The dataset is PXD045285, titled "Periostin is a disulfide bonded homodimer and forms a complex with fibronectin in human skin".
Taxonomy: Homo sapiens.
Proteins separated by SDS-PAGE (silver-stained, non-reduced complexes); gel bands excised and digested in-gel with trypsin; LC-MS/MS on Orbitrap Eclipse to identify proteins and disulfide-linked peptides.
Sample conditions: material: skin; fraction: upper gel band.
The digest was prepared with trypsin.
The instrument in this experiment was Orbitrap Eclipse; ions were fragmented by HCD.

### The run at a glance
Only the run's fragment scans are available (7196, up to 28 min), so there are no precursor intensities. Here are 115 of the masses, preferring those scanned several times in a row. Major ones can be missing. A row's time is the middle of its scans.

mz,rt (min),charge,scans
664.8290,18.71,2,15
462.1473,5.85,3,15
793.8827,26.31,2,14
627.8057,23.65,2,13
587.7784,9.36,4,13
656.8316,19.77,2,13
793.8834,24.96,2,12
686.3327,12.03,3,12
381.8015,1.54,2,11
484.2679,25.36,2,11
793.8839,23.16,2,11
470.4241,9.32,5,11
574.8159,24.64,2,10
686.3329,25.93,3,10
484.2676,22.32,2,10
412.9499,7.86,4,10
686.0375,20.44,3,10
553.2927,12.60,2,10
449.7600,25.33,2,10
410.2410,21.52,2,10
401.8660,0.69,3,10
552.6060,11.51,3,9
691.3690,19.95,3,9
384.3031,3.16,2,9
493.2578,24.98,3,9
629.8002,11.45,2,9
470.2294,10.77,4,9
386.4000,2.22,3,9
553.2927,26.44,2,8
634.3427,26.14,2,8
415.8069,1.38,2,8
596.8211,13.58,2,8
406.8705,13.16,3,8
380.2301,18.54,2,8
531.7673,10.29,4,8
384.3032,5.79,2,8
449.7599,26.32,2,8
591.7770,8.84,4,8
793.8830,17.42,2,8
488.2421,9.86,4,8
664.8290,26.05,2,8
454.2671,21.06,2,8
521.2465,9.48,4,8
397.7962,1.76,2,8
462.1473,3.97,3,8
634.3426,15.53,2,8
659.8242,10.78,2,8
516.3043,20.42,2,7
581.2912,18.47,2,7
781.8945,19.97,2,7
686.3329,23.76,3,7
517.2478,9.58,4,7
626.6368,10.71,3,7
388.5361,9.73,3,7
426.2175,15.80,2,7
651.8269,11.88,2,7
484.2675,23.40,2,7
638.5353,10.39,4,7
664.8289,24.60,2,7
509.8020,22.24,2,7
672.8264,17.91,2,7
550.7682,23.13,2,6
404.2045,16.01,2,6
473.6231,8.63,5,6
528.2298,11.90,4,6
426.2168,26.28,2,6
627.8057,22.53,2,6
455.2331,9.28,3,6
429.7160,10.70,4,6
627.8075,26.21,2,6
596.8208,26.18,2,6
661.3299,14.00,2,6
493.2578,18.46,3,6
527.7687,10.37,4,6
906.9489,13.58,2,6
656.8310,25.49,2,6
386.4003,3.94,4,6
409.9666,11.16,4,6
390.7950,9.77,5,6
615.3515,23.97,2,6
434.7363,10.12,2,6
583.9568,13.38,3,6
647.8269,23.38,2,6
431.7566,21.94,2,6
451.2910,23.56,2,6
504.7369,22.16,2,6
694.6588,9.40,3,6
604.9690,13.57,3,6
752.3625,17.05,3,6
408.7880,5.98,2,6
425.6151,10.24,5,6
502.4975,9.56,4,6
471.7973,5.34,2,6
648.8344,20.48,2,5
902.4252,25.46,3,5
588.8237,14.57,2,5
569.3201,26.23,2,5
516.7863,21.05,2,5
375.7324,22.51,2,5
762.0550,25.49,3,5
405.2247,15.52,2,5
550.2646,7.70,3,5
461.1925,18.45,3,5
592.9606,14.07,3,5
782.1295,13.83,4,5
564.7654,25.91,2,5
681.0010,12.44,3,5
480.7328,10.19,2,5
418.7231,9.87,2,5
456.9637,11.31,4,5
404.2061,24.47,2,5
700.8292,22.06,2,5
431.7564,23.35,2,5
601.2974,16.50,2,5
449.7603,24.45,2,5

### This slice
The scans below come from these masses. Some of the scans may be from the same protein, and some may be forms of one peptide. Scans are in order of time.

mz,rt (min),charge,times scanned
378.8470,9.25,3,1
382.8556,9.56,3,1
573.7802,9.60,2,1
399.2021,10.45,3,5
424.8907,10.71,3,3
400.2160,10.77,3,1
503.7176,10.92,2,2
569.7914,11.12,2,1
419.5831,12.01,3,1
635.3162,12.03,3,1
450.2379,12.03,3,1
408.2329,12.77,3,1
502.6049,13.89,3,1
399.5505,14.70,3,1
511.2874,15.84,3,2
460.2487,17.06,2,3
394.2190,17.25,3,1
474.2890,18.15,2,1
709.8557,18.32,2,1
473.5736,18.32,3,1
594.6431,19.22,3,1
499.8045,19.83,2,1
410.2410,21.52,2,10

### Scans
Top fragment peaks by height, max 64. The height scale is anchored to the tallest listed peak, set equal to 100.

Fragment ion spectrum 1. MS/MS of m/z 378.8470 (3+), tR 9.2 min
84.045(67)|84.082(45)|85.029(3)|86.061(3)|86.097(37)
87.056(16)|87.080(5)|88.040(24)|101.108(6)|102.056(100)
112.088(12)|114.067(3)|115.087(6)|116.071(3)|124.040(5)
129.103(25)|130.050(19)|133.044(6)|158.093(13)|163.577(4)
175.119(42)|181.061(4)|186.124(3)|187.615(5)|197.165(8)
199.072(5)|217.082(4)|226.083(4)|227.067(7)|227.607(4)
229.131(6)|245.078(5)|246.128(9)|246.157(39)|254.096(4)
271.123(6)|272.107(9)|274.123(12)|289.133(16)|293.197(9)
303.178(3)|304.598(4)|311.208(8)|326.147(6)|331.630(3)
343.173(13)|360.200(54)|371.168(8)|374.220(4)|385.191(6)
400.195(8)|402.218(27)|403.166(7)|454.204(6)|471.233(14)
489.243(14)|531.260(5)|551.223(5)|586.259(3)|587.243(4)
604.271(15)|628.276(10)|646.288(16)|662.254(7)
Assignments:
- immonium E-H2O, 84.045
- immonium K-NH3, 84.082
- immonium L/I, 86.097
- immonium N, 87.056
- immonium D, 88.040
- a1, 101.108
- immonium E, 102.056
- immonium R-NH3, 112.088
- immonium C(cam), 133.044
- y1-NH3, 158.093
- y1, 175.119
- internal ED-CO, 217.082
- internal ED-H2O, 227.067
- y2-NH3, 229.131
- internal ED, 245.078
- internal C[+57.0215]L-CO, 246.128
- y2, 246.157
- b2-H2O, 271.123
- b2-NH3, 272.107
- internal C[+57.0215]L, 274.123
- b2, 289.133
- y3-NH3, 343.173
- y3, 360.200
- a3, 374.220
- b3-NH3, 385.191
- b3, 402.218
- internal C[+57.0215]LE, 403.166
- y4-H2O, 471.233
- y4, 489.243
- b4, 531.260
- y5-H2O, 586.259
- y5-NH3, 587.243
- y5, 604.271
- b5-H2O, 628.276
- b5, 646.288
Best match: KC[+57.0215]LEDENAR 0.99

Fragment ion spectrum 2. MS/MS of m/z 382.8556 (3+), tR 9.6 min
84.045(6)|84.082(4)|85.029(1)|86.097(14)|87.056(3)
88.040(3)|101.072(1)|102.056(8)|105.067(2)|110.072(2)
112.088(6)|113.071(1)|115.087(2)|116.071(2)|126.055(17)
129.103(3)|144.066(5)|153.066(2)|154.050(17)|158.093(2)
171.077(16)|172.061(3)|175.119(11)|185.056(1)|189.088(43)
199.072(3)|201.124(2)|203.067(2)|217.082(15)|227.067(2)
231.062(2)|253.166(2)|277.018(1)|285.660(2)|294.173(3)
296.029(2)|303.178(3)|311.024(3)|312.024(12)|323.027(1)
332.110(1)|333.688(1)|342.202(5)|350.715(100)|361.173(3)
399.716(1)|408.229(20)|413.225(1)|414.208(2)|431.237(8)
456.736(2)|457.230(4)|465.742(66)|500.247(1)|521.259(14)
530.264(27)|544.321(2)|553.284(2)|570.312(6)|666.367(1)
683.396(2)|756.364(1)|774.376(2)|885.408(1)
Assignments:
- immonium E-H2O, 84.045
- immonium L/I, 86.097
- immonium D, 88.040
- immonium Q, 101.072
- immonium E, 102.056
- immonium R-NH3, 112.088
- y1-NH3, 158.093
- y1, 175.119
- a2, 189.088
- b2-H2O, 199.072
- internal DD-CO, 203.067
- b2, 217.082
- internal DD, 231.062
- y4-NH3²⁺, 285.660
- y4²⁺, 294.173
- y2, 303.178
- b3, 332.110
- y5-NH3²⁺, 342.202
- y5²⁺, 350.715
- y6-NH3²⁺, 399.716
- y6²⁺, 408.229
- y3-H2O, 413.225
- y3-NH3, 414.208
- y3, 431.237
- y7-H2O²⁺, 456.736
- y7-NH3²⁺, 457.230
- y7²⁺, 465.742
- internal DDLR, 500.247
- y8-H2O²⁺, 521.259
- y8²⁺, 530.264
- y4-NH3, 570.312
- y5-NH3, 683.396
Best match: SEDDLRQQR 0.99

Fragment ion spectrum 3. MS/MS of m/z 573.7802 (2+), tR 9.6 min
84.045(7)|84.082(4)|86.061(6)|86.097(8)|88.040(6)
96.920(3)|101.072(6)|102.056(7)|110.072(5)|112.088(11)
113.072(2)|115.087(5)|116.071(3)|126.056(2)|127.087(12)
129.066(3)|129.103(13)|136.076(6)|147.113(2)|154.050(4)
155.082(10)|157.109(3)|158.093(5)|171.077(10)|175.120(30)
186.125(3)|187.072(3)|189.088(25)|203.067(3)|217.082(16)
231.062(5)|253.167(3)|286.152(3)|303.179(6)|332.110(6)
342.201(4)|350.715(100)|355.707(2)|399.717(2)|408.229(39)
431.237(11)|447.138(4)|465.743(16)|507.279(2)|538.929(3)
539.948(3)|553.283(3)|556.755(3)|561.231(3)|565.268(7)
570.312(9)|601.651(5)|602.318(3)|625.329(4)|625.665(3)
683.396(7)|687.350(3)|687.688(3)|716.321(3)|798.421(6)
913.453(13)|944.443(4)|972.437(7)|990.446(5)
The same neutral mass as scan 2, in a different charge state and at about the same time. Shared peaks include scan 2's b2, b3, y1, y2, y3, y5²⁺, y6²⁺ and y7²⁺.
Assignments:
- immonium E-H2O, 84.045
- immonium L/I, 86.097
- immonium D, 88.040
- immonium Q, 101.072
- immonium E, 102.056
- immonium R-NH3, 112.088
- y1-H2O, 157.109
- y1-NH3, 158.093
- y1, 175.120
- a2, 189.088
- internal DD-CO, 203.067
- b2, 217.082
- internal DD, 231.062
- y2-NH3, 286.152
- y2, 303.179
- b3, 332.110
- y5-NH3²⁺, 342.201
- y5²⁺, 350.715
- y6-NH3²⁺, 399.717
- y6²⁺, 408.229
- y3, 431.237
- b4, 447.138
- y7²⁺, 465.743
- precursor-NH3²⁺, 565.268
- y4-NH3, 570.312
- y5-NH3, 683.396
- b6, 716.321
- y6-NH3, 798.421
- y7-NH3, 913.453
- a8, 944.443
- b8, 972.437
Best match: SEDDLRQQR 0.99

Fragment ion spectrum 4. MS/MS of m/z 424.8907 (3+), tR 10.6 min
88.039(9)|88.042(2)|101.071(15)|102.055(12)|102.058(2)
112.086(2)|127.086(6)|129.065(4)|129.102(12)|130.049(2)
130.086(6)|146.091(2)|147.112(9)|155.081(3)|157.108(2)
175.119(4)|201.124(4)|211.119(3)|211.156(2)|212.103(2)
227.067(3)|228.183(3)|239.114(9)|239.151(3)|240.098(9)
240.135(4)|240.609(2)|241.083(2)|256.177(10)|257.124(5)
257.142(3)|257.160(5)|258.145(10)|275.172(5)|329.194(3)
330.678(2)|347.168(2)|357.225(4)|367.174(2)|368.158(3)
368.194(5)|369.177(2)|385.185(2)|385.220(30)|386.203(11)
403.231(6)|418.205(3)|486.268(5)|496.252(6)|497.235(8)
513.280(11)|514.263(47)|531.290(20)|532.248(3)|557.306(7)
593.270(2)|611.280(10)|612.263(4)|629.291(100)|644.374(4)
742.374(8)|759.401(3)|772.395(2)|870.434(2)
Assignments:
- immonium D, 88.039
- immonium Q, 101.071
- immonium E, 102.055
- immonium R-NH3, 112.086
- y1-H2O, 129.102
- y1-NH3, 130.086
- y1, 147.112
- a2, 228.183
- b2-NH3, 239.151
- b2, 256.177
- internal QQ, 257.124
- y2-H2O, 257.160
- y2-NH3, 258.145
- y2, 275.172
- a3, 357.225
- b3-NH3, 368.194
- internal QQQ, 385.185
- b3, 385.220
- y3-NH3, 386.203
- y3, 403.231
- a4, 486.268
- b4-H2O, 496.252
- b4-NH3, 497.235
- y4-H2O, 513.280
- b4, 514.263
- y4, 531.290
- b5-H2O, 611.280
- b5-NH3, 612.263
- b5, 629.291
- y5, 644.374
- b6, 742.374
- y6, 759.401
- b7, 870.434
Best match: RVEEDIQQQK 0.99

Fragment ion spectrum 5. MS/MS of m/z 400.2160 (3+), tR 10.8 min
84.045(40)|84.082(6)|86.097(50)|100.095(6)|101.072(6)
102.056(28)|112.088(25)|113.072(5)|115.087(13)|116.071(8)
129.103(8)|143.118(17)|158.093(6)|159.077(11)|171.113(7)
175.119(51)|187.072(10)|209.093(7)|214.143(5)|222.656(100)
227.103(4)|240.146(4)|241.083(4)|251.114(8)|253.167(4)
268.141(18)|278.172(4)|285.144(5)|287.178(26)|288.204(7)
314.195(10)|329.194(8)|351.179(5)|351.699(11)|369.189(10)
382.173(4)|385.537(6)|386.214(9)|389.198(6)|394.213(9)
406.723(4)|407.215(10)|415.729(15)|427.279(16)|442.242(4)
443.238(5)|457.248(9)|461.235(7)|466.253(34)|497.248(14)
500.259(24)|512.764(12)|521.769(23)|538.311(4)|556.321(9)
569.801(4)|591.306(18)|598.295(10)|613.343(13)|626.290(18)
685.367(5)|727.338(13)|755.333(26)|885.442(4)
Assignments:
- a1, 84.045
- immonium L/I, 86.097
- immonium Q, 101.072
- immonium E, 102.056
- immonium R-NH3, 112.088
- y1-NH3, 158.093
- y1, 175.119
- y3-NH3²⁺, 214.143
- y3²⁺, 222.656
- a2, 240.146
- b2-NH3, 251.114
- b2, 268.141
- y4-H2O²⁺, 278.172
- y4²⁺, 287.178
- y2-NH3, 314.195
- b3-H2O, 351.179
- y5²⁺, 351.699
- b3, 369.189
- internal RTQ, 386.214
- precursor-H2O³⁺, 394.213
- y6-H2O²⁺, 406.723
- y6-NH3²⁺, 407.215
- y6²⁺, 415.729
- y3-NH3, 427.279
- y7-H2O²⁺, 457.248
- y7²⁺, 466.253
- b4, 497.248
- b8²⁺, 512.764
- y4-NH3, 556.321
- a5, 598.295
- b5, 626.290
- y5-NH3, 685.367
- a6, 727.338
- b6, 755.333
Best match: [-17.0265]-QRTQEELRR 0.99

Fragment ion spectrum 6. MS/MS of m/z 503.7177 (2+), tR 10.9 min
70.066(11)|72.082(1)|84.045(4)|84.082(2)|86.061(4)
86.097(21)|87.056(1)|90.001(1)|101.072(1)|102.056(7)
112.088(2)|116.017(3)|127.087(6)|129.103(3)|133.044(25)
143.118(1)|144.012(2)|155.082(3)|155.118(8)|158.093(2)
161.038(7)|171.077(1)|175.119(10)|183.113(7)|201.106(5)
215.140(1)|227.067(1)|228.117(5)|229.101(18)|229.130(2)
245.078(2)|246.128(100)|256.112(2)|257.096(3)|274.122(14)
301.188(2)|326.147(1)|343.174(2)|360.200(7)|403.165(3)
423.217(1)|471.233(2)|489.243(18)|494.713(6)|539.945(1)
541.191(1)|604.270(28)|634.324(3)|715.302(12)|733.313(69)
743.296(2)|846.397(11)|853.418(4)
Against scan 1, this peptide measures about 128.10 Da lighter. The peaks in common include scan 1's y1, y3, y4 and y5. Shifted by that mass: that scan's b3 to 274.122 (b2 here), b4 to 403.165 (b3 here).
Assignments:
- immonium E-H2O, 84.045
- immonium L/I, 86.097
- immonium N, 87.056
- immonium E, 102.056
- immonium R-NH3, 112.088
- a1, 133.044
- y1-NH3, 158.093
- y1, 175.119
- internal ED-H2O, 227.067
- y2-NH3, 229.130
- internal ED, 245.078
- a2, 246.128
- b2-H2O, 256.112
- b2, 274.122
- y3-NH3, 343.174
- y3, 360.200
- b3, 403.165
- y4-H2O, 471.233
- y4, 489.243
- precursor-H2O²⁺, 494.713
- y5, 604.270
- y6-H2O, 715.302
- y6, 733.313
- y7, 846.397
Best match: C[+57.0215]LEDENAR 0.99

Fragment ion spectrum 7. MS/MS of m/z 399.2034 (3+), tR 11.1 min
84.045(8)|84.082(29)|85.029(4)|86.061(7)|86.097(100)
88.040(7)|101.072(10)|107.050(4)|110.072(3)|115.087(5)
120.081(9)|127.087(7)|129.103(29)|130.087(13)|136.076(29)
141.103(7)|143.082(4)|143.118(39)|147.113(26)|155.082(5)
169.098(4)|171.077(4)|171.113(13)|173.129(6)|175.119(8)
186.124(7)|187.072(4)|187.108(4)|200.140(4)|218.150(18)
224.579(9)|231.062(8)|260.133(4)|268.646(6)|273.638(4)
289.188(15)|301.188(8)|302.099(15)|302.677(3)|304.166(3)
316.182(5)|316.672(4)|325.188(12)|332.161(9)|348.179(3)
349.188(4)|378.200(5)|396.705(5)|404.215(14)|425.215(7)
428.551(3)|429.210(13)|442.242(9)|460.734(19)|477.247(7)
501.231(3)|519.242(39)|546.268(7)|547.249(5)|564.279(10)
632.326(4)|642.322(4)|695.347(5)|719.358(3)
Assignments:
- immonium Q-NH3, 84.045
- immonium K-NH3, 84.082
- immonium L/I, 86.097
- immonium D, 88.040
- immonium Q, 101.072
- internal AA-CO, 115.087
- y1-H2O, 129.103
- y1-NH3, 130.087
- immonium Y, 136.076
- internal AA, 143.082
- y1, 147.113
- internal DA, 187.072
- y2-H2O, 200.140
- y2, 218.150
- internal DD, 231.062
- b4-H2O²⁺, 273.638
- y3, 289.188
- internal DDA, 302.099
- b2-NH3, 332.161
- b2, 349.188
- y4, 404.215
- b3, 477.247
- y5-H2O, 501.231
- y5, 519.242
- b4-H2O, 546.268
- b4-NH3, 547.249
- b4, 564.279
- y6, 632.326
- y7, 719.358
Best match: YK[+57.0215]QSLDDAAK 0.35 / [+57.0215]-YKQSLDDAAK 0.35

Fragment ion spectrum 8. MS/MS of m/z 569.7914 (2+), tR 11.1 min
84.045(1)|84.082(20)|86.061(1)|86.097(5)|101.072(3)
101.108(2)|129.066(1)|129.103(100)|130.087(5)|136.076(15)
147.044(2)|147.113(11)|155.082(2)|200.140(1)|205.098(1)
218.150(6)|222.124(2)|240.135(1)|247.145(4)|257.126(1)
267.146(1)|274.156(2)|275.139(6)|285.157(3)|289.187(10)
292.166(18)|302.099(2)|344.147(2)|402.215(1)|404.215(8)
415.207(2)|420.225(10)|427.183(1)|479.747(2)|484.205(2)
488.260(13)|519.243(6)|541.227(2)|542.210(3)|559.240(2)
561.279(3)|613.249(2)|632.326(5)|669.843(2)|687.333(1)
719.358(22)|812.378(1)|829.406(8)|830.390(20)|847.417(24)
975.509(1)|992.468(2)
Assignments:
- immonium Q-NH3, 84.045
- immonium K-NH3, 84.082
- immonium L/I, 86.097
- immonium Q, 101.072
- immonium K, 101.108
- y1-H2O, 129.103
- y1-NH3, 130.087
- immonium Y, 136.076
- y1, 147.113
- y2-H2O, 200.140
- y2, 218.150
- b2-H2O, 274.156
- b2-NH3, 275.139
- y3, 289.187
- b2, 292.166
- internal DDA, 302.099
- internal LDD, 344.147
- b3-H2O, 402.215
- y4, 404.215
- y8-H2O²⁺, 415.207
- b3, 420.225
- y9-NH3²⁺, 479.747
- y9²⁺, 488.260
- y5, 519.243
- precursor-NH3²⁺, 561.279
- y6, 632.326
- y7, 719.358
- y8-H2O, 829.406
- y8-NH3, 830.390
- y8, 847.417
- y9, 975.509
- b9, 992.468
Best match: YKQSLDDAAK 0.99

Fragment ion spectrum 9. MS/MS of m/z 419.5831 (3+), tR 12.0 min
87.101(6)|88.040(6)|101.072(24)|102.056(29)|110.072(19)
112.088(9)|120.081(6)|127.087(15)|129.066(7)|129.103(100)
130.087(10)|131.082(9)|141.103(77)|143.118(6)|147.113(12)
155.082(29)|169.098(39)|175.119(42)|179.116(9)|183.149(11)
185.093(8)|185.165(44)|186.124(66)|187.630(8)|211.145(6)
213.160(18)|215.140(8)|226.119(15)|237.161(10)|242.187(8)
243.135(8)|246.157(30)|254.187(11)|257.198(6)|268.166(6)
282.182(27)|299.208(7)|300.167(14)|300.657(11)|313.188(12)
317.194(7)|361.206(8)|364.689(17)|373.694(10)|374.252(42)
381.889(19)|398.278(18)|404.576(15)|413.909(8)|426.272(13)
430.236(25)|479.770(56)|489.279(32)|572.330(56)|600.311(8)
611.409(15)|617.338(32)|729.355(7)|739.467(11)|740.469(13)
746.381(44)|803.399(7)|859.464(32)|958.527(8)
Assignments:
- immonium D, 88.040
- immonium Q, 101.072
- immonium E, 102.056
- immonium R-NH3, 112.088
- b2-H2O²⁺, 141.103
- y1, 175.119
- y3-NH3²⁺, 179.116
- internal VL-CO, 185.165
- y3²⁺, 187.630
- internal VL, 213.160
- internal LE-CO, 215.140
- internal LE, 243.135
- y2, 246.157
- b2-NH3, 282.182
- b2, 299.208
- y5-H2O²⁺, 300.167
- y5-NH3²⁺, 300.657
- y6-H2O²⁺, 364.689
- y6²⁺, 373.694
- y3, 374.252
- y9³⁺, 381.889
- b3, 398.278
- precursor-NH3³⁺, 413.909
- y7²⁺, 430.236
- y8²⁺, 479.770
- y4, 489.279
- y9²⁺, 572.330
- y5-NH3, 600.311
- y5, 617.338
- y6-NH3, 729.355
- y6, 746.381
- y7, 859.464
- y8, 958.527
Best match: IK[+57.0215]VLEQDKAR 0.85

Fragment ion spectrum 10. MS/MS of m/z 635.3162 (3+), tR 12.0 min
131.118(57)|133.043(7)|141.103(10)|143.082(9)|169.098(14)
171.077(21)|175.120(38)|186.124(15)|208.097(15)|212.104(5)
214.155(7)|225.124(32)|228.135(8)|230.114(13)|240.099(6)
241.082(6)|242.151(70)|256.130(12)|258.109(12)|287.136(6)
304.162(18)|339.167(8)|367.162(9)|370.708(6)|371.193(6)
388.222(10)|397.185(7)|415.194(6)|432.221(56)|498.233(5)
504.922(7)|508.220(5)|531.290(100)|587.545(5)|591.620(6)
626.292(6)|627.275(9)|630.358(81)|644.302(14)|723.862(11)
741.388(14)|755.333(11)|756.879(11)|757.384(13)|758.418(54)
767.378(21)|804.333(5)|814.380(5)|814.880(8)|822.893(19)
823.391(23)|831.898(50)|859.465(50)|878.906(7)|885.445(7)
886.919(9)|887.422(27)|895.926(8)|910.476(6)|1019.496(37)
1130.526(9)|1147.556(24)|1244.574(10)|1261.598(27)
Assignments:
- immonium C(cam), 133.043
- y1, 175.120
- internal TQ-H2O, 212.104
- a2, 214.155
- b2-NH3, 225.124
- internal QV, 228.135
- internal TQ, 230.114
- internal QE-H2O, 240.099
- b2, 242.151
- internal QE, 258.109
- y2-NH3, 287.136
- y2, 304.162
- y6-H2O²⁺, 370.708
- b3, 371.193
- y3-NH3, 415.194
- y3, 432.221
- y4, 531.290
- y5, 630.358
- y11²⁺, 723.862
- y6-NH3, 741.388
- b6, 757.384
- y6, 758.418
- y12²⁺, 767.378
- y13-H2O²⁺, 822.893
- y13-NH3²⁺, 823.391
- y13²⁺, 831.898
- y7, 859.465
- b7, 885.445
- y14-H2O²⁺, 886.919
- y14-NH3²⁺, 887.422
- y14²⁺, 895.926
- y8, 1019.496
- y9-NH3, 1130.526
- y9, 1147.556
- y10-NH3, 1244.574
- y10, 1261.598
Best match: IQESK[+57.0215]NQC[+57.0215]TQVVQER 0.90

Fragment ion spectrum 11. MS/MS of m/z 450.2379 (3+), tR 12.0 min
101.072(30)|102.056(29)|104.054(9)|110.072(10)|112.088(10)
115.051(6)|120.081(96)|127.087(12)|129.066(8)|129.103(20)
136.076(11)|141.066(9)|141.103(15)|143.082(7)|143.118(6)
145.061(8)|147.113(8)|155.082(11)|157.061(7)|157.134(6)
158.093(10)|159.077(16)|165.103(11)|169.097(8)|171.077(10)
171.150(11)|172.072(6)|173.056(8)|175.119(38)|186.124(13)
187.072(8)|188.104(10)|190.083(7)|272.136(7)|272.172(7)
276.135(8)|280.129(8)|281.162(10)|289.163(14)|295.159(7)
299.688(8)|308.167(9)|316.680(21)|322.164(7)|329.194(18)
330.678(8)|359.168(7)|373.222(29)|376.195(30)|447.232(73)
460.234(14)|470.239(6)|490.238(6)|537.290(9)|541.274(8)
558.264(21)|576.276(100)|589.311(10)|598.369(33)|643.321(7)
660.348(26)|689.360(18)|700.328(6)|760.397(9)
Assignments:
- immonium Q, 101.072
- immonium E, 102.056
- immonium R-NH3, 112.088
- immonium F, 120.081
- internal AS-H2O, 141.066
- y1-NH3, 158.093
- internal AS, 159.077
- y1, 175.119
- y2-NH3, 272.136
- b2, 276.135
- y5-NH3²⁺, 280.129
- y2, 289.163
- b4²⁺, 295.159
- b5-NH3²⁺, 322.164
- b5²⁺, 330.678
- y3-NH3, 359.168
- y3, 376.195
- y4, 447.232
- y9²⁺, 537.290
- y5-H2O, 558.264
- y5, 576.276
- b4, 589.311
- b5-NH3, 643.321
- b5, 660.348
- y6, 689.360
- y7, 760.397
Best match: FQK[+57.0215]QALEASNR 0.70

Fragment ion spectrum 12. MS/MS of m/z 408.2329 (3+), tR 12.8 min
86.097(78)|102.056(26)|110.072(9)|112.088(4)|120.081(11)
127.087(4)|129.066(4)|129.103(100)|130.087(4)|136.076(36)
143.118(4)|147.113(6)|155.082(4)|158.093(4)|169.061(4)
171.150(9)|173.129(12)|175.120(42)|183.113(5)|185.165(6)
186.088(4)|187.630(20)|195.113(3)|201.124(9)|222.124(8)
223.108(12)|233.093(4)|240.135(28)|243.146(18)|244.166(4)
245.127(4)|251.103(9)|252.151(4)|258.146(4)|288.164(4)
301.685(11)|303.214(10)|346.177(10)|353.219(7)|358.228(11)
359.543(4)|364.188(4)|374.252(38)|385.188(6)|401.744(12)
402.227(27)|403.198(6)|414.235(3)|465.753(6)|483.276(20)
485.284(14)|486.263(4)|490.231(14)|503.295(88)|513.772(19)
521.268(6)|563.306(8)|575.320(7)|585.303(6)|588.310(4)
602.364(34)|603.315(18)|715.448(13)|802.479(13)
Assignments:
- immonium L/I, 86.097
- a1, 102.056
- immonium R-NH3, 112.088
- immonium Y, 136.076
- y1-NH3, 158.093
- internal SL-CO, 173.129
- y1, 175.120
- internal SL-H2O, 183.113
- y3²⁺, 187.630
- internal SL, 201.124
- internal YS-CO, 223.108
- internal YS-H2O, 233.093
- b2-H2O, 240.135
- y4-H2O²⁺, 243.146
- internal YS, 251.103
- y4²⁺, 252.151
- b2, 258.146
- y5²⁺, 301.685
- y2, 303.214
- internal YSL-H2O, 346.177
- y6²⁺, 358.228
- internal YSL, 364.188
- y3, 374.252
- y7²⁺, 401.744
- precursor-H2O³⁺, 402.227
- b3-H2O, 403.198
- y8²⁺, 483.276
- y4-H2O, 485.284
- y4-NH3, 486.263
- b4-H2O, 490.231
- y4, 503.295
- y5, 602.364
- b5-H2O, 603.315
- y6, 715.448
- y7, 802.479
Best match: EKYSLVEAKR 0.99

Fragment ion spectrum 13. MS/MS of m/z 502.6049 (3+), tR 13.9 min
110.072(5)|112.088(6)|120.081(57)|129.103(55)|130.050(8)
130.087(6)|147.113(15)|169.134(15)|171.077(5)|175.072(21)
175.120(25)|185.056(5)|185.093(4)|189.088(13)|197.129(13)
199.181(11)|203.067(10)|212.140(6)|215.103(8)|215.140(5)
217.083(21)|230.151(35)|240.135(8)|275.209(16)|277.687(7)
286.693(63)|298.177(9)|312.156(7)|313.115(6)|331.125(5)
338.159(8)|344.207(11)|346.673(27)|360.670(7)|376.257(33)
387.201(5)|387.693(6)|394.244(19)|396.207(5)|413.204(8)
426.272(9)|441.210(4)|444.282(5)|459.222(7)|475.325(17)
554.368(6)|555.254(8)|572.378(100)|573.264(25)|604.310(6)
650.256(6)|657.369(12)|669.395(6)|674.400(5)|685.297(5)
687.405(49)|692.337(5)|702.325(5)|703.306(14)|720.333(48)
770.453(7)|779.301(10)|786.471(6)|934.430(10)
Assignments:
- immonium F, 120.081
- y1-H2O, 129.103
- y1-NH3, 130.087
- y1, 147.113
- internal PV-CO, 169.134
- a2, 175.072
- b2-H2O, 185.056
- internal PV, 197.129
- b2, 203.067
- internal TK-H2O, 212.140
- internal VD, 215.103
- internal TK, 230.151
- y2, 275.209
- y5-H2O²⁺, 277.687
- y5²⁺, 286.693
- internal PVT, 298.177
- internal VDP, 312.156
- b3-H2O, 313.115
- b3, 331.125
- y6²⁺, 344.207
- b6²⁺, 360.670
- y3, 376.257
- internal DPVT, 413.204
- internal PVTK, 426.272
- b4-H2O, 441.210
- b4, 459.222
- y4, 475.325
- y5-H2O, 554.368
- b5-H2O, 555.254
- y5, 572.378
- b5, 573.264
- y6-H2O, 669.395
- y6, 687.405
- a6, 692.337
- b6-H2O, 702.325
- b6-NH3, 703.306
- b6, 720.333
- y7, 786.471
- b8, 934.430
Best match: DSQKNFVDPVTKK 0.99

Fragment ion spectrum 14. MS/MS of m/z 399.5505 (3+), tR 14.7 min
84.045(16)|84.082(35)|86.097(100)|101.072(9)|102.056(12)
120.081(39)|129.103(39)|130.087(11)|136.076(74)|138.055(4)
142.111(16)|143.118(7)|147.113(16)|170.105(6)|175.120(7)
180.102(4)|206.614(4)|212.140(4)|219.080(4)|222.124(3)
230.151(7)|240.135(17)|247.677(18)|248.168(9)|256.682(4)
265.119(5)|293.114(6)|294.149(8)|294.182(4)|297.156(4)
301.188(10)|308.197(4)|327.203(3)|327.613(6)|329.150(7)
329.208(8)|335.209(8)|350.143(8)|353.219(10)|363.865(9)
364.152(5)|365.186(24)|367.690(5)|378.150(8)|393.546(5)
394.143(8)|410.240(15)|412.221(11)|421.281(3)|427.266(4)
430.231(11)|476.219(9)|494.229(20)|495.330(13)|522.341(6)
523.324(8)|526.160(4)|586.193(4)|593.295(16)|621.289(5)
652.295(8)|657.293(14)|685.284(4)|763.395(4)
Assignments:
- immonium E-H2O, 84.045
- immonium K-NH3, 84.082
- immonium L/I, 86.097
- a1, 101.072
- immonium E, 102.056
- y1-H2O, 129.103
- y1-NH3, 130.087
- immonium Y, 136.076
- y1, 147.113
- internal AM[+15.9949], 219.080
- y2-CH4SO, 230.151
- b2-NH3, 240.135
- internal YE-CO, 265.119
- internal YE, 293.114
- y2, 294.149
- y3-CH4SO, 301.188
- y5²⁺, 329.150
- b3-NH3, 353.219
- internal YEA, 364.152
- y3, 365.186
- precursor-H2O³⁺, 393.546
- b4-NH3, 410.240
- b4, 427.266
- y4-CH4SO, 430.231
- y4-H2O, 476.219
- y4, 494.229
- b5-H2O, 522.341
- b5-NH3, 523.324
- y5-CH4SO, 593.295
- y5, 657.293
- y7-CH4SO, 763.395
Best match: QKLGIYEAM[+15.9949]K 0.99

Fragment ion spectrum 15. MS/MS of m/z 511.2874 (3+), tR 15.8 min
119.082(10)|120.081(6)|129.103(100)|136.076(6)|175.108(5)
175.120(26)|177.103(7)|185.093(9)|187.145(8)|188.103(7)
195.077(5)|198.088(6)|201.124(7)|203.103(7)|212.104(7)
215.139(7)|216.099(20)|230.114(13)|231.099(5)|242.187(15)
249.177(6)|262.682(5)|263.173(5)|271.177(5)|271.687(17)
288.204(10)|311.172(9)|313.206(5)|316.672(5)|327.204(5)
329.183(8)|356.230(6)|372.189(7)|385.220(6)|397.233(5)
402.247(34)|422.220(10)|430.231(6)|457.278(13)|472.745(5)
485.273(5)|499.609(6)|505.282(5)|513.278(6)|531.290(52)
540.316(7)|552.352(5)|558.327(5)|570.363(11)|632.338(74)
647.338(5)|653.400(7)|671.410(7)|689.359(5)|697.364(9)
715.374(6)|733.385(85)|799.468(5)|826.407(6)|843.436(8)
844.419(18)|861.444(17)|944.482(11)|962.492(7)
Assignments:
- internal TT-CO, 175.108
- y1, 175.120
- internal TT-H2O, 185.093
- internal TL-CO, 187.145
- internal NT-CO, 188.103
- internal NT-H2O, 198.088
- internal TT, 203.103
- internal TQ-H2O, 212.104
- internal TL, 215.139
- internal NT, 216.099
- internal TQ, 230.114
- internal TE, 231.099
- b2, 242.187
- y2-NH3, 271.177
- y2, 288.204
- internal NTL-H2O, 311.172
- y5²⁺, 316.672
- b6-H2O²⁺, 327.204
- internal NTL, 329.183
- b3, 356.230
- y3-NH3, 385.220
- y3, 402.247
- y7-H2O²⁺, 422.220
- internal NTLT, 430.231
- b4, 457.278
- y8-H2O²⁺, 472.745
- precursor-H2O³⁺, 505.282
- y4-H2O, 513.278
- y4, 531.290
- b5-H2O, 552.352
- b5, 570.363
- y5, 632.338
- b6-H2O, 653.400
- b6, 671.410
- y6-H2O, 715.374
- y6, 733.385
- b7, 799.468
- y7-H2O, 843.436
- y7-NH3, 844.419
- y7, 861.444
- y8-H2O, 944.482
- y8, 962.492
Best match: LKNTLTQTTENLR 0.99

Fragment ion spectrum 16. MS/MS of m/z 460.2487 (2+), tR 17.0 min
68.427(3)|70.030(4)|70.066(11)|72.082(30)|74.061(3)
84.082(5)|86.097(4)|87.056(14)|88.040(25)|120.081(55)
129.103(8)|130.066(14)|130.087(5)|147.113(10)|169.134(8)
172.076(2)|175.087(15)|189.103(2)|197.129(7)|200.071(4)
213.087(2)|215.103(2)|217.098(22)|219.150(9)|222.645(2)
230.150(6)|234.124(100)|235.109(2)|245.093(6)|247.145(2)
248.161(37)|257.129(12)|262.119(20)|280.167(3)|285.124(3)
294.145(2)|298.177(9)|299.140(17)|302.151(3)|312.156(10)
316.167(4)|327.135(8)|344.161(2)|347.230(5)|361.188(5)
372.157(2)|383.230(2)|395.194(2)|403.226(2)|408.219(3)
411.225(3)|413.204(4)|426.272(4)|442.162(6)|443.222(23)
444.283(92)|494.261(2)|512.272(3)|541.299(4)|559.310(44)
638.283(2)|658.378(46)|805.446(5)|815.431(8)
Assignments:
- immonium P, 70.066
- immonium V, 72.082
- immonium T, 74.061
- immonium K-NH3, 84.082
- a1, 87.056
- immonium D, 88.040
- immonium F, 120.081
- y1-H2O, 129.103
- y1-NH3, 130.087
- y1, 147.113
- internal PV-CO, 169.134
- internal PV, 197.129
- internal DP, 213.087
- internal VD, 215.103
- internal FV-CO, 219.150
- y4²⁺, 222.645
- y2-H2O, 230.150
- a2, 234.124
- b2-NH3, 245.093
- internal FV, 247.145
- y2, 248.161
- b2, 262.119
- internal PVT-H2O, 280.167
- internal PVT, 298.177
- internal VDP, 312.156
- b3-NH3, 344.161
- y3, 347.230
- b3, 361.188
- y7²⁺, 403.226
- internal VDPV, 411.225
- internal DPVT, 413.204
- y4-H2O, 426.272
- y4, 444.283
- y5-H2O, 541.299
- y5, 559.310
- y6, 658.378
- y7, 805.446
Best match: NFVDPVTK 0.99

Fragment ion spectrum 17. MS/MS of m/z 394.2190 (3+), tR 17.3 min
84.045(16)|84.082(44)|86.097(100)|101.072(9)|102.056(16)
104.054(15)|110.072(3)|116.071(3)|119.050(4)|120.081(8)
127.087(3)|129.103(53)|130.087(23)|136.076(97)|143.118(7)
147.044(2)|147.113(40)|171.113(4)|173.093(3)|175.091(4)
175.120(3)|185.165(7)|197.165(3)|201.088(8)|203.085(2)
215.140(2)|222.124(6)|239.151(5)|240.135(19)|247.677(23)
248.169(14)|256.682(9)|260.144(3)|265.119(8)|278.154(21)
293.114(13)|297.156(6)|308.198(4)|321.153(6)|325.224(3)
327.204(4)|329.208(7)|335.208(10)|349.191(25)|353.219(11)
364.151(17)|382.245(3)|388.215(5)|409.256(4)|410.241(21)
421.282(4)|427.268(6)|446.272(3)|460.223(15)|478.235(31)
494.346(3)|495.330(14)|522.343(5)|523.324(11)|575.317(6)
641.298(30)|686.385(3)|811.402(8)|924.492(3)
Compared with scan 14, this peptide measures about 15.99 Da lighter. Shared peaks include scan 14's b4 and y1. Moved by the same mass, divided by the ion's charge: that scan's y2 to 278.154, y3 to 349.191, y4 to 478.235, y5 to 641.298, y5²⁺ to 321.153.
Assignments:
- immonium E-H2O, 84.045
- immonium K-NH3, 84.082
- immonium L/I, 86.097
- a1, 101.072
- immonium E, 102.056
- immonium M, 104.054
- y1-H2O, 129.103
- y1-NH3, 130.087
- immonium Y, 136.076
- internal LG-CO, 143.118
- y1, 147.113
- internal LG, 171.113
- internal EA-CO, 173.093
- internal AM-CO, 175.091
- internal EA, 201.088
- internal AM, 203.085
- b2-H2O, 239.151
- b2-NH3, 240.135
- y2-H2O, 260.144
- internal YE-CO, 265.119
- y2, 278.154
- internal YE, 293.114
- y5²⁺, 321.153
- y3, 349.191
- b3-NH3, 353.219
- internal YEA, 364.151
- precursor-H2O³⁺, 388.215
- b4-H2O, 409.256
- b4-NH3, 410.241
- b4, 427.268
- y4-H2O, 460.223
- y4, 478.235
- b5-H2O, 522.343
- b5-NH3, 523.324
- y5, 641.298
- b6-NH3, 686.385
- y7, 811.402
- y8, 924.492
Best match: QKLGIYEAMK 0.99

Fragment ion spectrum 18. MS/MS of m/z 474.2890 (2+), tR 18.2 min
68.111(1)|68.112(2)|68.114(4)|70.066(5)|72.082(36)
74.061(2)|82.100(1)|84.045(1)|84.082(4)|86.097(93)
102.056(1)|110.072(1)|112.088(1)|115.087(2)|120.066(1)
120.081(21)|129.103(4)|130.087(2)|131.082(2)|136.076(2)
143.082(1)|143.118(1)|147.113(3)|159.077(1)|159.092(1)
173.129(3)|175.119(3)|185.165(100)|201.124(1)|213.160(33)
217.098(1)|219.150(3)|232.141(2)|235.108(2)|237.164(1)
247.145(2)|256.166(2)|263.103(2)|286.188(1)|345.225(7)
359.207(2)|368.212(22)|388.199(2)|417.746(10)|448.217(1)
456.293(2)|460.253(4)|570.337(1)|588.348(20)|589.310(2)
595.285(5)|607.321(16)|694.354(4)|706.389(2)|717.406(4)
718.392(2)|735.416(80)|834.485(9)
Assignments:
- immonium V, 72.082
- immonium K-NH3, 84.082
- immonium L/I, 86.097
- immonium R-NH3, 112.088
- immonium F, 120.081
- y1-H2O, 129.103
- y1-NH3, 130.087
- y1, 147.113
- a2, 185.165
- b2, 213.160
- internal VF-CO, 219.150
- internal FD-CO, 235.108
- y4²⁺, 237.164
- internal VF, 247.145
- internal FD, 263.103
- y2-NH3, 286.188
- y6-H2O²⁺, 359.207
- y6²⁺, 368.212
- y7²⁺, 417.746
- y4-NH3, 456.293
- y5-H2O, 570.337
- y5, 588.348
- y6-H2O, 717.406
- y6-NH3, 718.392
- y6, 735.416
- y7, 834.485
Best match: LVFDGLRK 0.98

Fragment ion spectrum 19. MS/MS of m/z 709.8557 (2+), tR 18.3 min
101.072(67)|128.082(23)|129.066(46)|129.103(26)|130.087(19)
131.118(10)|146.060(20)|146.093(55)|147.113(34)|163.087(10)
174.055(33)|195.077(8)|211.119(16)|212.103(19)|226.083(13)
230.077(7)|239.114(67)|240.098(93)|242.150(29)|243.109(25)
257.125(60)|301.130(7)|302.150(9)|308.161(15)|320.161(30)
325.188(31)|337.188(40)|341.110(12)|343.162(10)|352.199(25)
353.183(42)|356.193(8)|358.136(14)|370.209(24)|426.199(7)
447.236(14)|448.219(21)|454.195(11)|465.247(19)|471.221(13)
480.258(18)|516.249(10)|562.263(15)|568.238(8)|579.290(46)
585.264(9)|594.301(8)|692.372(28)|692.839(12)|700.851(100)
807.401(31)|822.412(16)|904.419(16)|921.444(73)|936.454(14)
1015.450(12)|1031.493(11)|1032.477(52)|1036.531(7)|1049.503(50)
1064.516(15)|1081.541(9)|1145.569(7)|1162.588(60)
Assignments:
- a1, 101.072
- y1-H2O, 129.103
- y1-NH3, 130.087
- y1, 147.113
- internal ND, 230.077
- b2-H2O, 239.114
- b2-NH3, 240.098
- internal QI, 242.150
- internal QN, 243.109
- b2, 257.125
- y2-NH3, 320.161
- y2, 337.188
- internal NDL, 343.162
- b3-H2O, 352.199
- b3-NH3, 353.183
- internal IQN, 356.193
- internal QND, 358.136
- b3, 370.209
- y3-H2O, 447.236
- y3-NH3, 448.219
- y3, 465.247
- internal IQND, 471.221
- b4-H2O, 480.258
- y8-H2O²⁺, 516.249
- y4-NH3, 562.263
- y4, 579.290
- b5-H2O, 594.301
- y5, 692.372
- precursor-H2O²⁺, 700.851
- y6, 807.401
- b7-H2O, 822.412
- y7-NH3, 904.419
- y7, 921.444
- b8-H2O, 936.454
- y8-H2O, 1031.493
- y8-NH3, 1032.477
- y8, 1049.503
- b9-H2O, 1064.516
- y9-NH3, 1145.569
- y9, 1162.588
Best match: QQIQNDLNQW[+3.9949]K 0.90

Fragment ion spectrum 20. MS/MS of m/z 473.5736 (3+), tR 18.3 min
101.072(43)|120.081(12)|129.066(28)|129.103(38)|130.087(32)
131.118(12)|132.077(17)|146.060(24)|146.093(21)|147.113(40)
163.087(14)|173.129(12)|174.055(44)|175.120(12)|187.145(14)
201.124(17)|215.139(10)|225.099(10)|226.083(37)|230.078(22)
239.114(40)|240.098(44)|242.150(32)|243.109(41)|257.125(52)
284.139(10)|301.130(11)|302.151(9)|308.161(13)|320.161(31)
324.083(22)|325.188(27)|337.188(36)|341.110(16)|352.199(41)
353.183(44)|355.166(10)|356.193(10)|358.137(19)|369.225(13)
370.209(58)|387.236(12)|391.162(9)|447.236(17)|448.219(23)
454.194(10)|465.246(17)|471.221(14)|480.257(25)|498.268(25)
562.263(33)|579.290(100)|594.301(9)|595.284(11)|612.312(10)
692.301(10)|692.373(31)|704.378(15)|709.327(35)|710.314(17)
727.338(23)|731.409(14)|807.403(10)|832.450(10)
The same neutral mass as scan 19, at another charge and at about the same time. Shared peaks include that scan's b2, b3, y1, y2, y3, y4, y5 and y6.
Assignments:
- a1, 101.072
- y1-H2O, 129.103
- y1-NH3, 130.087
- y1, 147.113
- internal ND, 230.078
- b2-H2O, 239.114
- b2-NH3, 240.098
- internal QI, 242.150
- internal QN, 243.109
- b2, 257.125
- y2-NH3, 320.161
- y2, 337.188
- b3-H2O, 352.199
- b3-NH3, 353.183
- internal IQN, 356.193
- internal QND, 358.137
- b3, 370.209
- y3-H2O, 447.236
- y3-NH3, 448.219
- y3, 465.246
- internal IQND, 471.221
- b4-H2O, 480.257
- b4, 498.268
- y4-NH3, 562.263
- y4, 579.290
- b5-H2O, 594.301
- b5-NH3, 595.284
- b5, 612.312
- y5, 692.373
- b6-H2O, 709.327
- b6-NH3, 710.314
- b6, 727.338
- y6, 807.403
Best match: QQIQNDLNQW[+3.9949]K 0.90

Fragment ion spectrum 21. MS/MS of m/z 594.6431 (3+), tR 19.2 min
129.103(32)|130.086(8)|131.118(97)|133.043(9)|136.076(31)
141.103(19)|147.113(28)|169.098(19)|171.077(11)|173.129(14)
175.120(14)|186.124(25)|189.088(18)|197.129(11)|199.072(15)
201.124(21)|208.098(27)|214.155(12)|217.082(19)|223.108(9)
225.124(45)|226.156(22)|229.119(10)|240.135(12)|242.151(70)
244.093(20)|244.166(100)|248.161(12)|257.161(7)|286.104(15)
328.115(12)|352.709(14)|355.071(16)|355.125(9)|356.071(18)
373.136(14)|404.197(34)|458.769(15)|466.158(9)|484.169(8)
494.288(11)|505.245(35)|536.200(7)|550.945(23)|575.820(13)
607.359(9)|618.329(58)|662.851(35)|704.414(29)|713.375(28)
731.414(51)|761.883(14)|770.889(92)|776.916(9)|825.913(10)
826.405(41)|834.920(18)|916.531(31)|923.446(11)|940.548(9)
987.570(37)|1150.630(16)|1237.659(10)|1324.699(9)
Assignments:
- y1-H2O, 129.103
- y1-NH3, 130.086
- immonium C(cam), 133.043
- immonium Y, 136.076
- y1, 147.113
- internal TS-H2O, 171.077
- internal TS, 189.088
- internal DT-H2O, 199.072
- a2, 214.155
- internal DT, 217.082
- b2-NH3, 225.124
- y2-H2O, 226.156
- b2, 242.151
- internal QD, 244.093
- y2, 244.166
- internal AK[+57.0215], 257.161
- y3, 404.197
- y7²⁺, 458.769
- y8²⁺, 494.288
- y4, 505.245
- y9²⁺, 575.820
- y5, 618.329
- y11²⁺, 662.851
- y12²⁺, 713.375
- y6, 731.414
- y13-H2O²⁺, 761.883
- y13²⁺, 770.889
- y14-H2O²⁺, 825.913
- y14-NH3²⁺, 826.405
- y14²⁺, 834.920
- y7, 916.531
- y8, 987.570
- y9, 1150.630
- y10, 1237.659
- y11, 1324.699
Best match: LQDTSSYAK[+57.0215]ILTC[+57.0215]PK 0.90

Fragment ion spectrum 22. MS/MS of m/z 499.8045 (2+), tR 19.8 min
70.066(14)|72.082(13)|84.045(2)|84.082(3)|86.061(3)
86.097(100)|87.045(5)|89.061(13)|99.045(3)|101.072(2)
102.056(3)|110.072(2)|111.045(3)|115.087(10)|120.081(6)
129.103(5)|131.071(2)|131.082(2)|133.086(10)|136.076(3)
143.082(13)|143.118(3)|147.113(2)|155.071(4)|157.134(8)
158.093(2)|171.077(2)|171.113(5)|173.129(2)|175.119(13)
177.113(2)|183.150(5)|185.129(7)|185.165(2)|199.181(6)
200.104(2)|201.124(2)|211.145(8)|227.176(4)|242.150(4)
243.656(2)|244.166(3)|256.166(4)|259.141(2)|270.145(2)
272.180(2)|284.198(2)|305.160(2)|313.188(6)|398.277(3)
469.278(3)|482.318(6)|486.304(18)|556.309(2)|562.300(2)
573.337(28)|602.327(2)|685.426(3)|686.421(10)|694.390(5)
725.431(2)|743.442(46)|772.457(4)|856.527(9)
Assignments:
- immonium P, 70.066
- immonium L/I, 86.097
- a2, 115.087
- b2, 143.082
- internal LG-CO, 143.118
- internal AL-CO, 157.134
- y1-NH3, 158.093
- internal LG, 171.113
- internal LS-CO, 173.129
- y1, 175.119
- internal PI-CO, 183.150
- internal AL, 185.129
- internal LS, 201.124
- internal PI, 211.145
- internal ALG, 242.150
- b3, 256.166
- y2-NH3, 259.141
- internal LGL, 284.198
- b4, 313.188
- y4-NH3, 469.278
- y4, 486.304
- y5-NH3, 556.309
- y5, 573.337
- y6, 686.421
- y7-H2O, 725.431
- y7, 743.442
- y8, 856.527
Best match: AALGLSPITR 0.99

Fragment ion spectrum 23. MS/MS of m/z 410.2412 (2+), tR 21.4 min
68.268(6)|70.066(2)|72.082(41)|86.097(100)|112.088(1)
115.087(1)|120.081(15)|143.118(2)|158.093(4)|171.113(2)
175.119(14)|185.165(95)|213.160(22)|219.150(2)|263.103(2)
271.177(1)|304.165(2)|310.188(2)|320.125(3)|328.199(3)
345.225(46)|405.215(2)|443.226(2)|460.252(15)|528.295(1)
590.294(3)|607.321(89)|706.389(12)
Relative to scan 18, this peptide measures about 128.10 Da lighter. The peaks in common include scan 18's b2. Shifted by that mass, divided by the ion's charge: that scan's y5 to 460.252 (y4 here), y6 to 607.321 (y5 here), y6²⁺ to 304.165 (y5²⁺ here), y7 to 706.389 (y6 here).
Assignments:
- immonium V, 72.082
- immonium L/I, 86.097
- immonium R-NH3, 112.088
- immonium F, 120.081
- internal GL-CO, 143.118
- y1-NH3, 158.093
- internal GL, 171.113
- y1, 175.119
- a2, 185.165
- b2, 213.160
- internal FD, 263.103
- y2-NH3, 271.177
- y5²⁺, 304.165
- internal FDG, 320.125
- y3-NH3, 328.199
- y3, 345.225
- y4-NH3, 443.226
- y4, 460.252
- y5-NH3, 590.294
- y5, 607.321
- y6, 706.389
Best match: LVFDGLR 0.99

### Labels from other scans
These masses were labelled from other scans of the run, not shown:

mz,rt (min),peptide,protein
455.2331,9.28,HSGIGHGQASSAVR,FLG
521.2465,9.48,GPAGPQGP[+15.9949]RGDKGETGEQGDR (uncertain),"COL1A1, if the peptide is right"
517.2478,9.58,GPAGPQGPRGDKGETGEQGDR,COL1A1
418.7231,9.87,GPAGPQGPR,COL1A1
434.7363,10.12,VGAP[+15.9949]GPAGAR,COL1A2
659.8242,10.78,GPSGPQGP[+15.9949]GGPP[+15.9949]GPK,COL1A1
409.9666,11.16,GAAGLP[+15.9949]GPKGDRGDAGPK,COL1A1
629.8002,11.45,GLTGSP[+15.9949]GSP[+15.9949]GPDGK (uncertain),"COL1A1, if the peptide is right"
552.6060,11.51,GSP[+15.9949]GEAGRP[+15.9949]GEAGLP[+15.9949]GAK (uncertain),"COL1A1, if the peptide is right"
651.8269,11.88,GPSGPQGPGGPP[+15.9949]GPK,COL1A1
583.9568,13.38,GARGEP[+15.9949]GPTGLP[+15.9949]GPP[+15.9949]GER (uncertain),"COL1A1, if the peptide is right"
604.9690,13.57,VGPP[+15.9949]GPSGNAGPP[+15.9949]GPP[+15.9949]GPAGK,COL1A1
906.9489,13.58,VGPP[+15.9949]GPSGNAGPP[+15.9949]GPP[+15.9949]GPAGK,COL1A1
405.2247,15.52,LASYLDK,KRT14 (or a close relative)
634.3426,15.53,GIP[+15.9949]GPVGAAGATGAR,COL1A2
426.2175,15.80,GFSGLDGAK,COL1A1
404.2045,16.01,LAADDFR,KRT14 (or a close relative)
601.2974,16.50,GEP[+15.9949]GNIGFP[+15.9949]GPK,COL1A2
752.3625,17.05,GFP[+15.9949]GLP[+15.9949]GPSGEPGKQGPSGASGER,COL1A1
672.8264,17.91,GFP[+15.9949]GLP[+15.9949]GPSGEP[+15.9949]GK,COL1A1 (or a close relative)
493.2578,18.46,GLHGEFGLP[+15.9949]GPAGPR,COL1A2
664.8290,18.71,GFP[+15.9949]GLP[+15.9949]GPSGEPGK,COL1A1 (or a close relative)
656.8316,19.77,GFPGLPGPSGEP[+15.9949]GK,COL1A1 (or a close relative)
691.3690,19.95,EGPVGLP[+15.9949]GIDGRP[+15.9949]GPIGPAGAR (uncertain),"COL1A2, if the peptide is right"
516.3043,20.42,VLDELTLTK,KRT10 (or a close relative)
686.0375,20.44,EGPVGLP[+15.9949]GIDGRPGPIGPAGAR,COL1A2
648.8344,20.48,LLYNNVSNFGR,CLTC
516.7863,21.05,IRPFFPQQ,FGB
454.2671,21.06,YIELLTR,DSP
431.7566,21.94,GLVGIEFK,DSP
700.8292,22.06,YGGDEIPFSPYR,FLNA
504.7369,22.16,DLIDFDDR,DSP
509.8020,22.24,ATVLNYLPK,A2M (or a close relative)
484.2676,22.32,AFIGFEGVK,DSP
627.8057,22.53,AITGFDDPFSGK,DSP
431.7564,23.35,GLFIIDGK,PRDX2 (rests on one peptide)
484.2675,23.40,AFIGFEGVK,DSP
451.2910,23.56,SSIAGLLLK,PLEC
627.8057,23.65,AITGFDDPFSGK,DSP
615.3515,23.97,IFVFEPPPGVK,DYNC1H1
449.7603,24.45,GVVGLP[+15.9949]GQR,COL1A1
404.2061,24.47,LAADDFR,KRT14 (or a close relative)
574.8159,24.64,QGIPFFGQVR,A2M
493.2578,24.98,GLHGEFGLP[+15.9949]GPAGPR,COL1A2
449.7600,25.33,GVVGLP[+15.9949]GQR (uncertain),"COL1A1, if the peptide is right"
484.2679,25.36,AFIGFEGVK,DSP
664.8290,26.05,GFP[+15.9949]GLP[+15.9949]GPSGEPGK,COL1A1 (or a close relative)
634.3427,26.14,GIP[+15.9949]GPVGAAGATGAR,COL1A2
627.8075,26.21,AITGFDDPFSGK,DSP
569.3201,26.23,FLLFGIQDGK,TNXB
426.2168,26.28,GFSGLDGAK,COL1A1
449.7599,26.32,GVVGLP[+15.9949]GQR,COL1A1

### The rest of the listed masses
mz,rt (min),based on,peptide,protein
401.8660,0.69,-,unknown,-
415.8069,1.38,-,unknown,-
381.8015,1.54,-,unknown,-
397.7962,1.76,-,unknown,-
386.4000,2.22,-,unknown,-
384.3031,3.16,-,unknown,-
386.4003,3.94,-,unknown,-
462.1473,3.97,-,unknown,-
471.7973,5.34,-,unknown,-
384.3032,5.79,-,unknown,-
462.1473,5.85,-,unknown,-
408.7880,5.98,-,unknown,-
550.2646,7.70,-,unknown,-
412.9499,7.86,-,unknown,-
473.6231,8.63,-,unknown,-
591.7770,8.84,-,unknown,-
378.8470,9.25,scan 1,KC[+57.0215]LEDENAR,DSP
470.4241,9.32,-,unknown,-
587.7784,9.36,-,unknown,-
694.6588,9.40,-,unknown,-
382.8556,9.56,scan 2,SEDDLRQQR,DSP
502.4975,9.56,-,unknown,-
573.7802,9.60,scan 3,SEDDLRQQR,DSP
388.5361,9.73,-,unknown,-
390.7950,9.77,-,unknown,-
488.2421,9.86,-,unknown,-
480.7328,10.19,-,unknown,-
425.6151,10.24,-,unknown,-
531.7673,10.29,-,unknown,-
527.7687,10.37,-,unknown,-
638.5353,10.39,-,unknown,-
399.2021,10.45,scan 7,YK[+57.0215]QSLDDAAK (only a guess),"DSP, if the peptide is right"
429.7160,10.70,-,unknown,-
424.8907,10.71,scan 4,RVEEDIQQQK,DSP
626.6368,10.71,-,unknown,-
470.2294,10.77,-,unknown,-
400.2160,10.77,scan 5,[-17.0265]-QRTQEELRR,DSP
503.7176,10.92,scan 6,C[+57.0215]LEDENAR,DSP
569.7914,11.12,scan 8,YKQSLDDAAK,DSP
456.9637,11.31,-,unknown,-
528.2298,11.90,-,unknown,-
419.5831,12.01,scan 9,IK[+57.0215]VLEQDKAR,DSP
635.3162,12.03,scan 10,IQESK[+57.0215]NQC[+57.0215]TQVVQER,DSP
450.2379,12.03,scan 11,FQK[+57.0215]QALEASNR (uncertain),"DSP, if the peptide is right"
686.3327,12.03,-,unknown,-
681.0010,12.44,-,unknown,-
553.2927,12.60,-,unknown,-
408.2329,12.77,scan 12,EKYSLVEAKR,DSP
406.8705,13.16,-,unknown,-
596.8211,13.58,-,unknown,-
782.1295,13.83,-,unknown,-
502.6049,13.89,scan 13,DSQKNFVDPVTKK,DSP
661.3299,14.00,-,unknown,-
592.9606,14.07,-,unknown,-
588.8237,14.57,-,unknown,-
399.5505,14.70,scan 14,QKLGIYEAM[+15.9949]K,DSP
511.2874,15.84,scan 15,LKNTLTQTTENLR,DSP
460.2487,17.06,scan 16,NFVDPVTK,DSP
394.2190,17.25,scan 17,QKLGIYEAMK,DSP
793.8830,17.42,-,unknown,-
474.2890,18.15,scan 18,LVFDGLRK,DSP
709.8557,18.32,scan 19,QQIQNDLNQW[+3.9949]K,DSP
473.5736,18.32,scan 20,QQIQNDLNQW[+3.9949]K,DSP
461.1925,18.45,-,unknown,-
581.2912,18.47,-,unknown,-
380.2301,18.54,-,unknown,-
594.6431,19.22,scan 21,LQDTSSYAK[+57.0215]ILTC[+57.0215]PK,DSP
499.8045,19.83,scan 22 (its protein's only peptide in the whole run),AALGLSPITR,DUOX1 (rests on one peptide)
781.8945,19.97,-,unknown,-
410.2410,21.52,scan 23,LVFDGLR,DSP
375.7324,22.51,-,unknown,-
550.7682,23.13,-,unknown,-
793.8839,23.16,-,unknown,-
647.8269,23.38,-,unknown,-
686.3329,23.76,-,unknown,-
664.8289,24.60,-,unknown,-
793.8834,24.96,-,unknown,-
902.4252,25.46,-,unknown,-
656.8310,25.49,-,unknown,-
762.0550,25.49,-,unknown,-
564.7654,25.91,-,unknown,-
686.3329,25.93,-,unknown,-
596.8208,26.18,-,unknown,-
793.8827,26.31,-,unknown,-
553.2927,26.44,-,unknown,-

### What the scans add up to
- Scans 1, 2, 3, 4, 5, 6, 8, 9, 10, 12, 13, 14, 15, 16, 17, 18, 19, 20, 21 and 23: 17 peptides of Desmoplakin (DSP, P15924). These scans cover residues 1412-1434, 1465-1474, 1498-1506, 1629-1637, 1648-1656, 1798-1812, 1819-1828, 1858-1868, 1966-1973, 2027-2036, 2167-2179, 2270-2279 and 2764-2778 of its 2871 residues. Scans 7 and 11 may belong here too.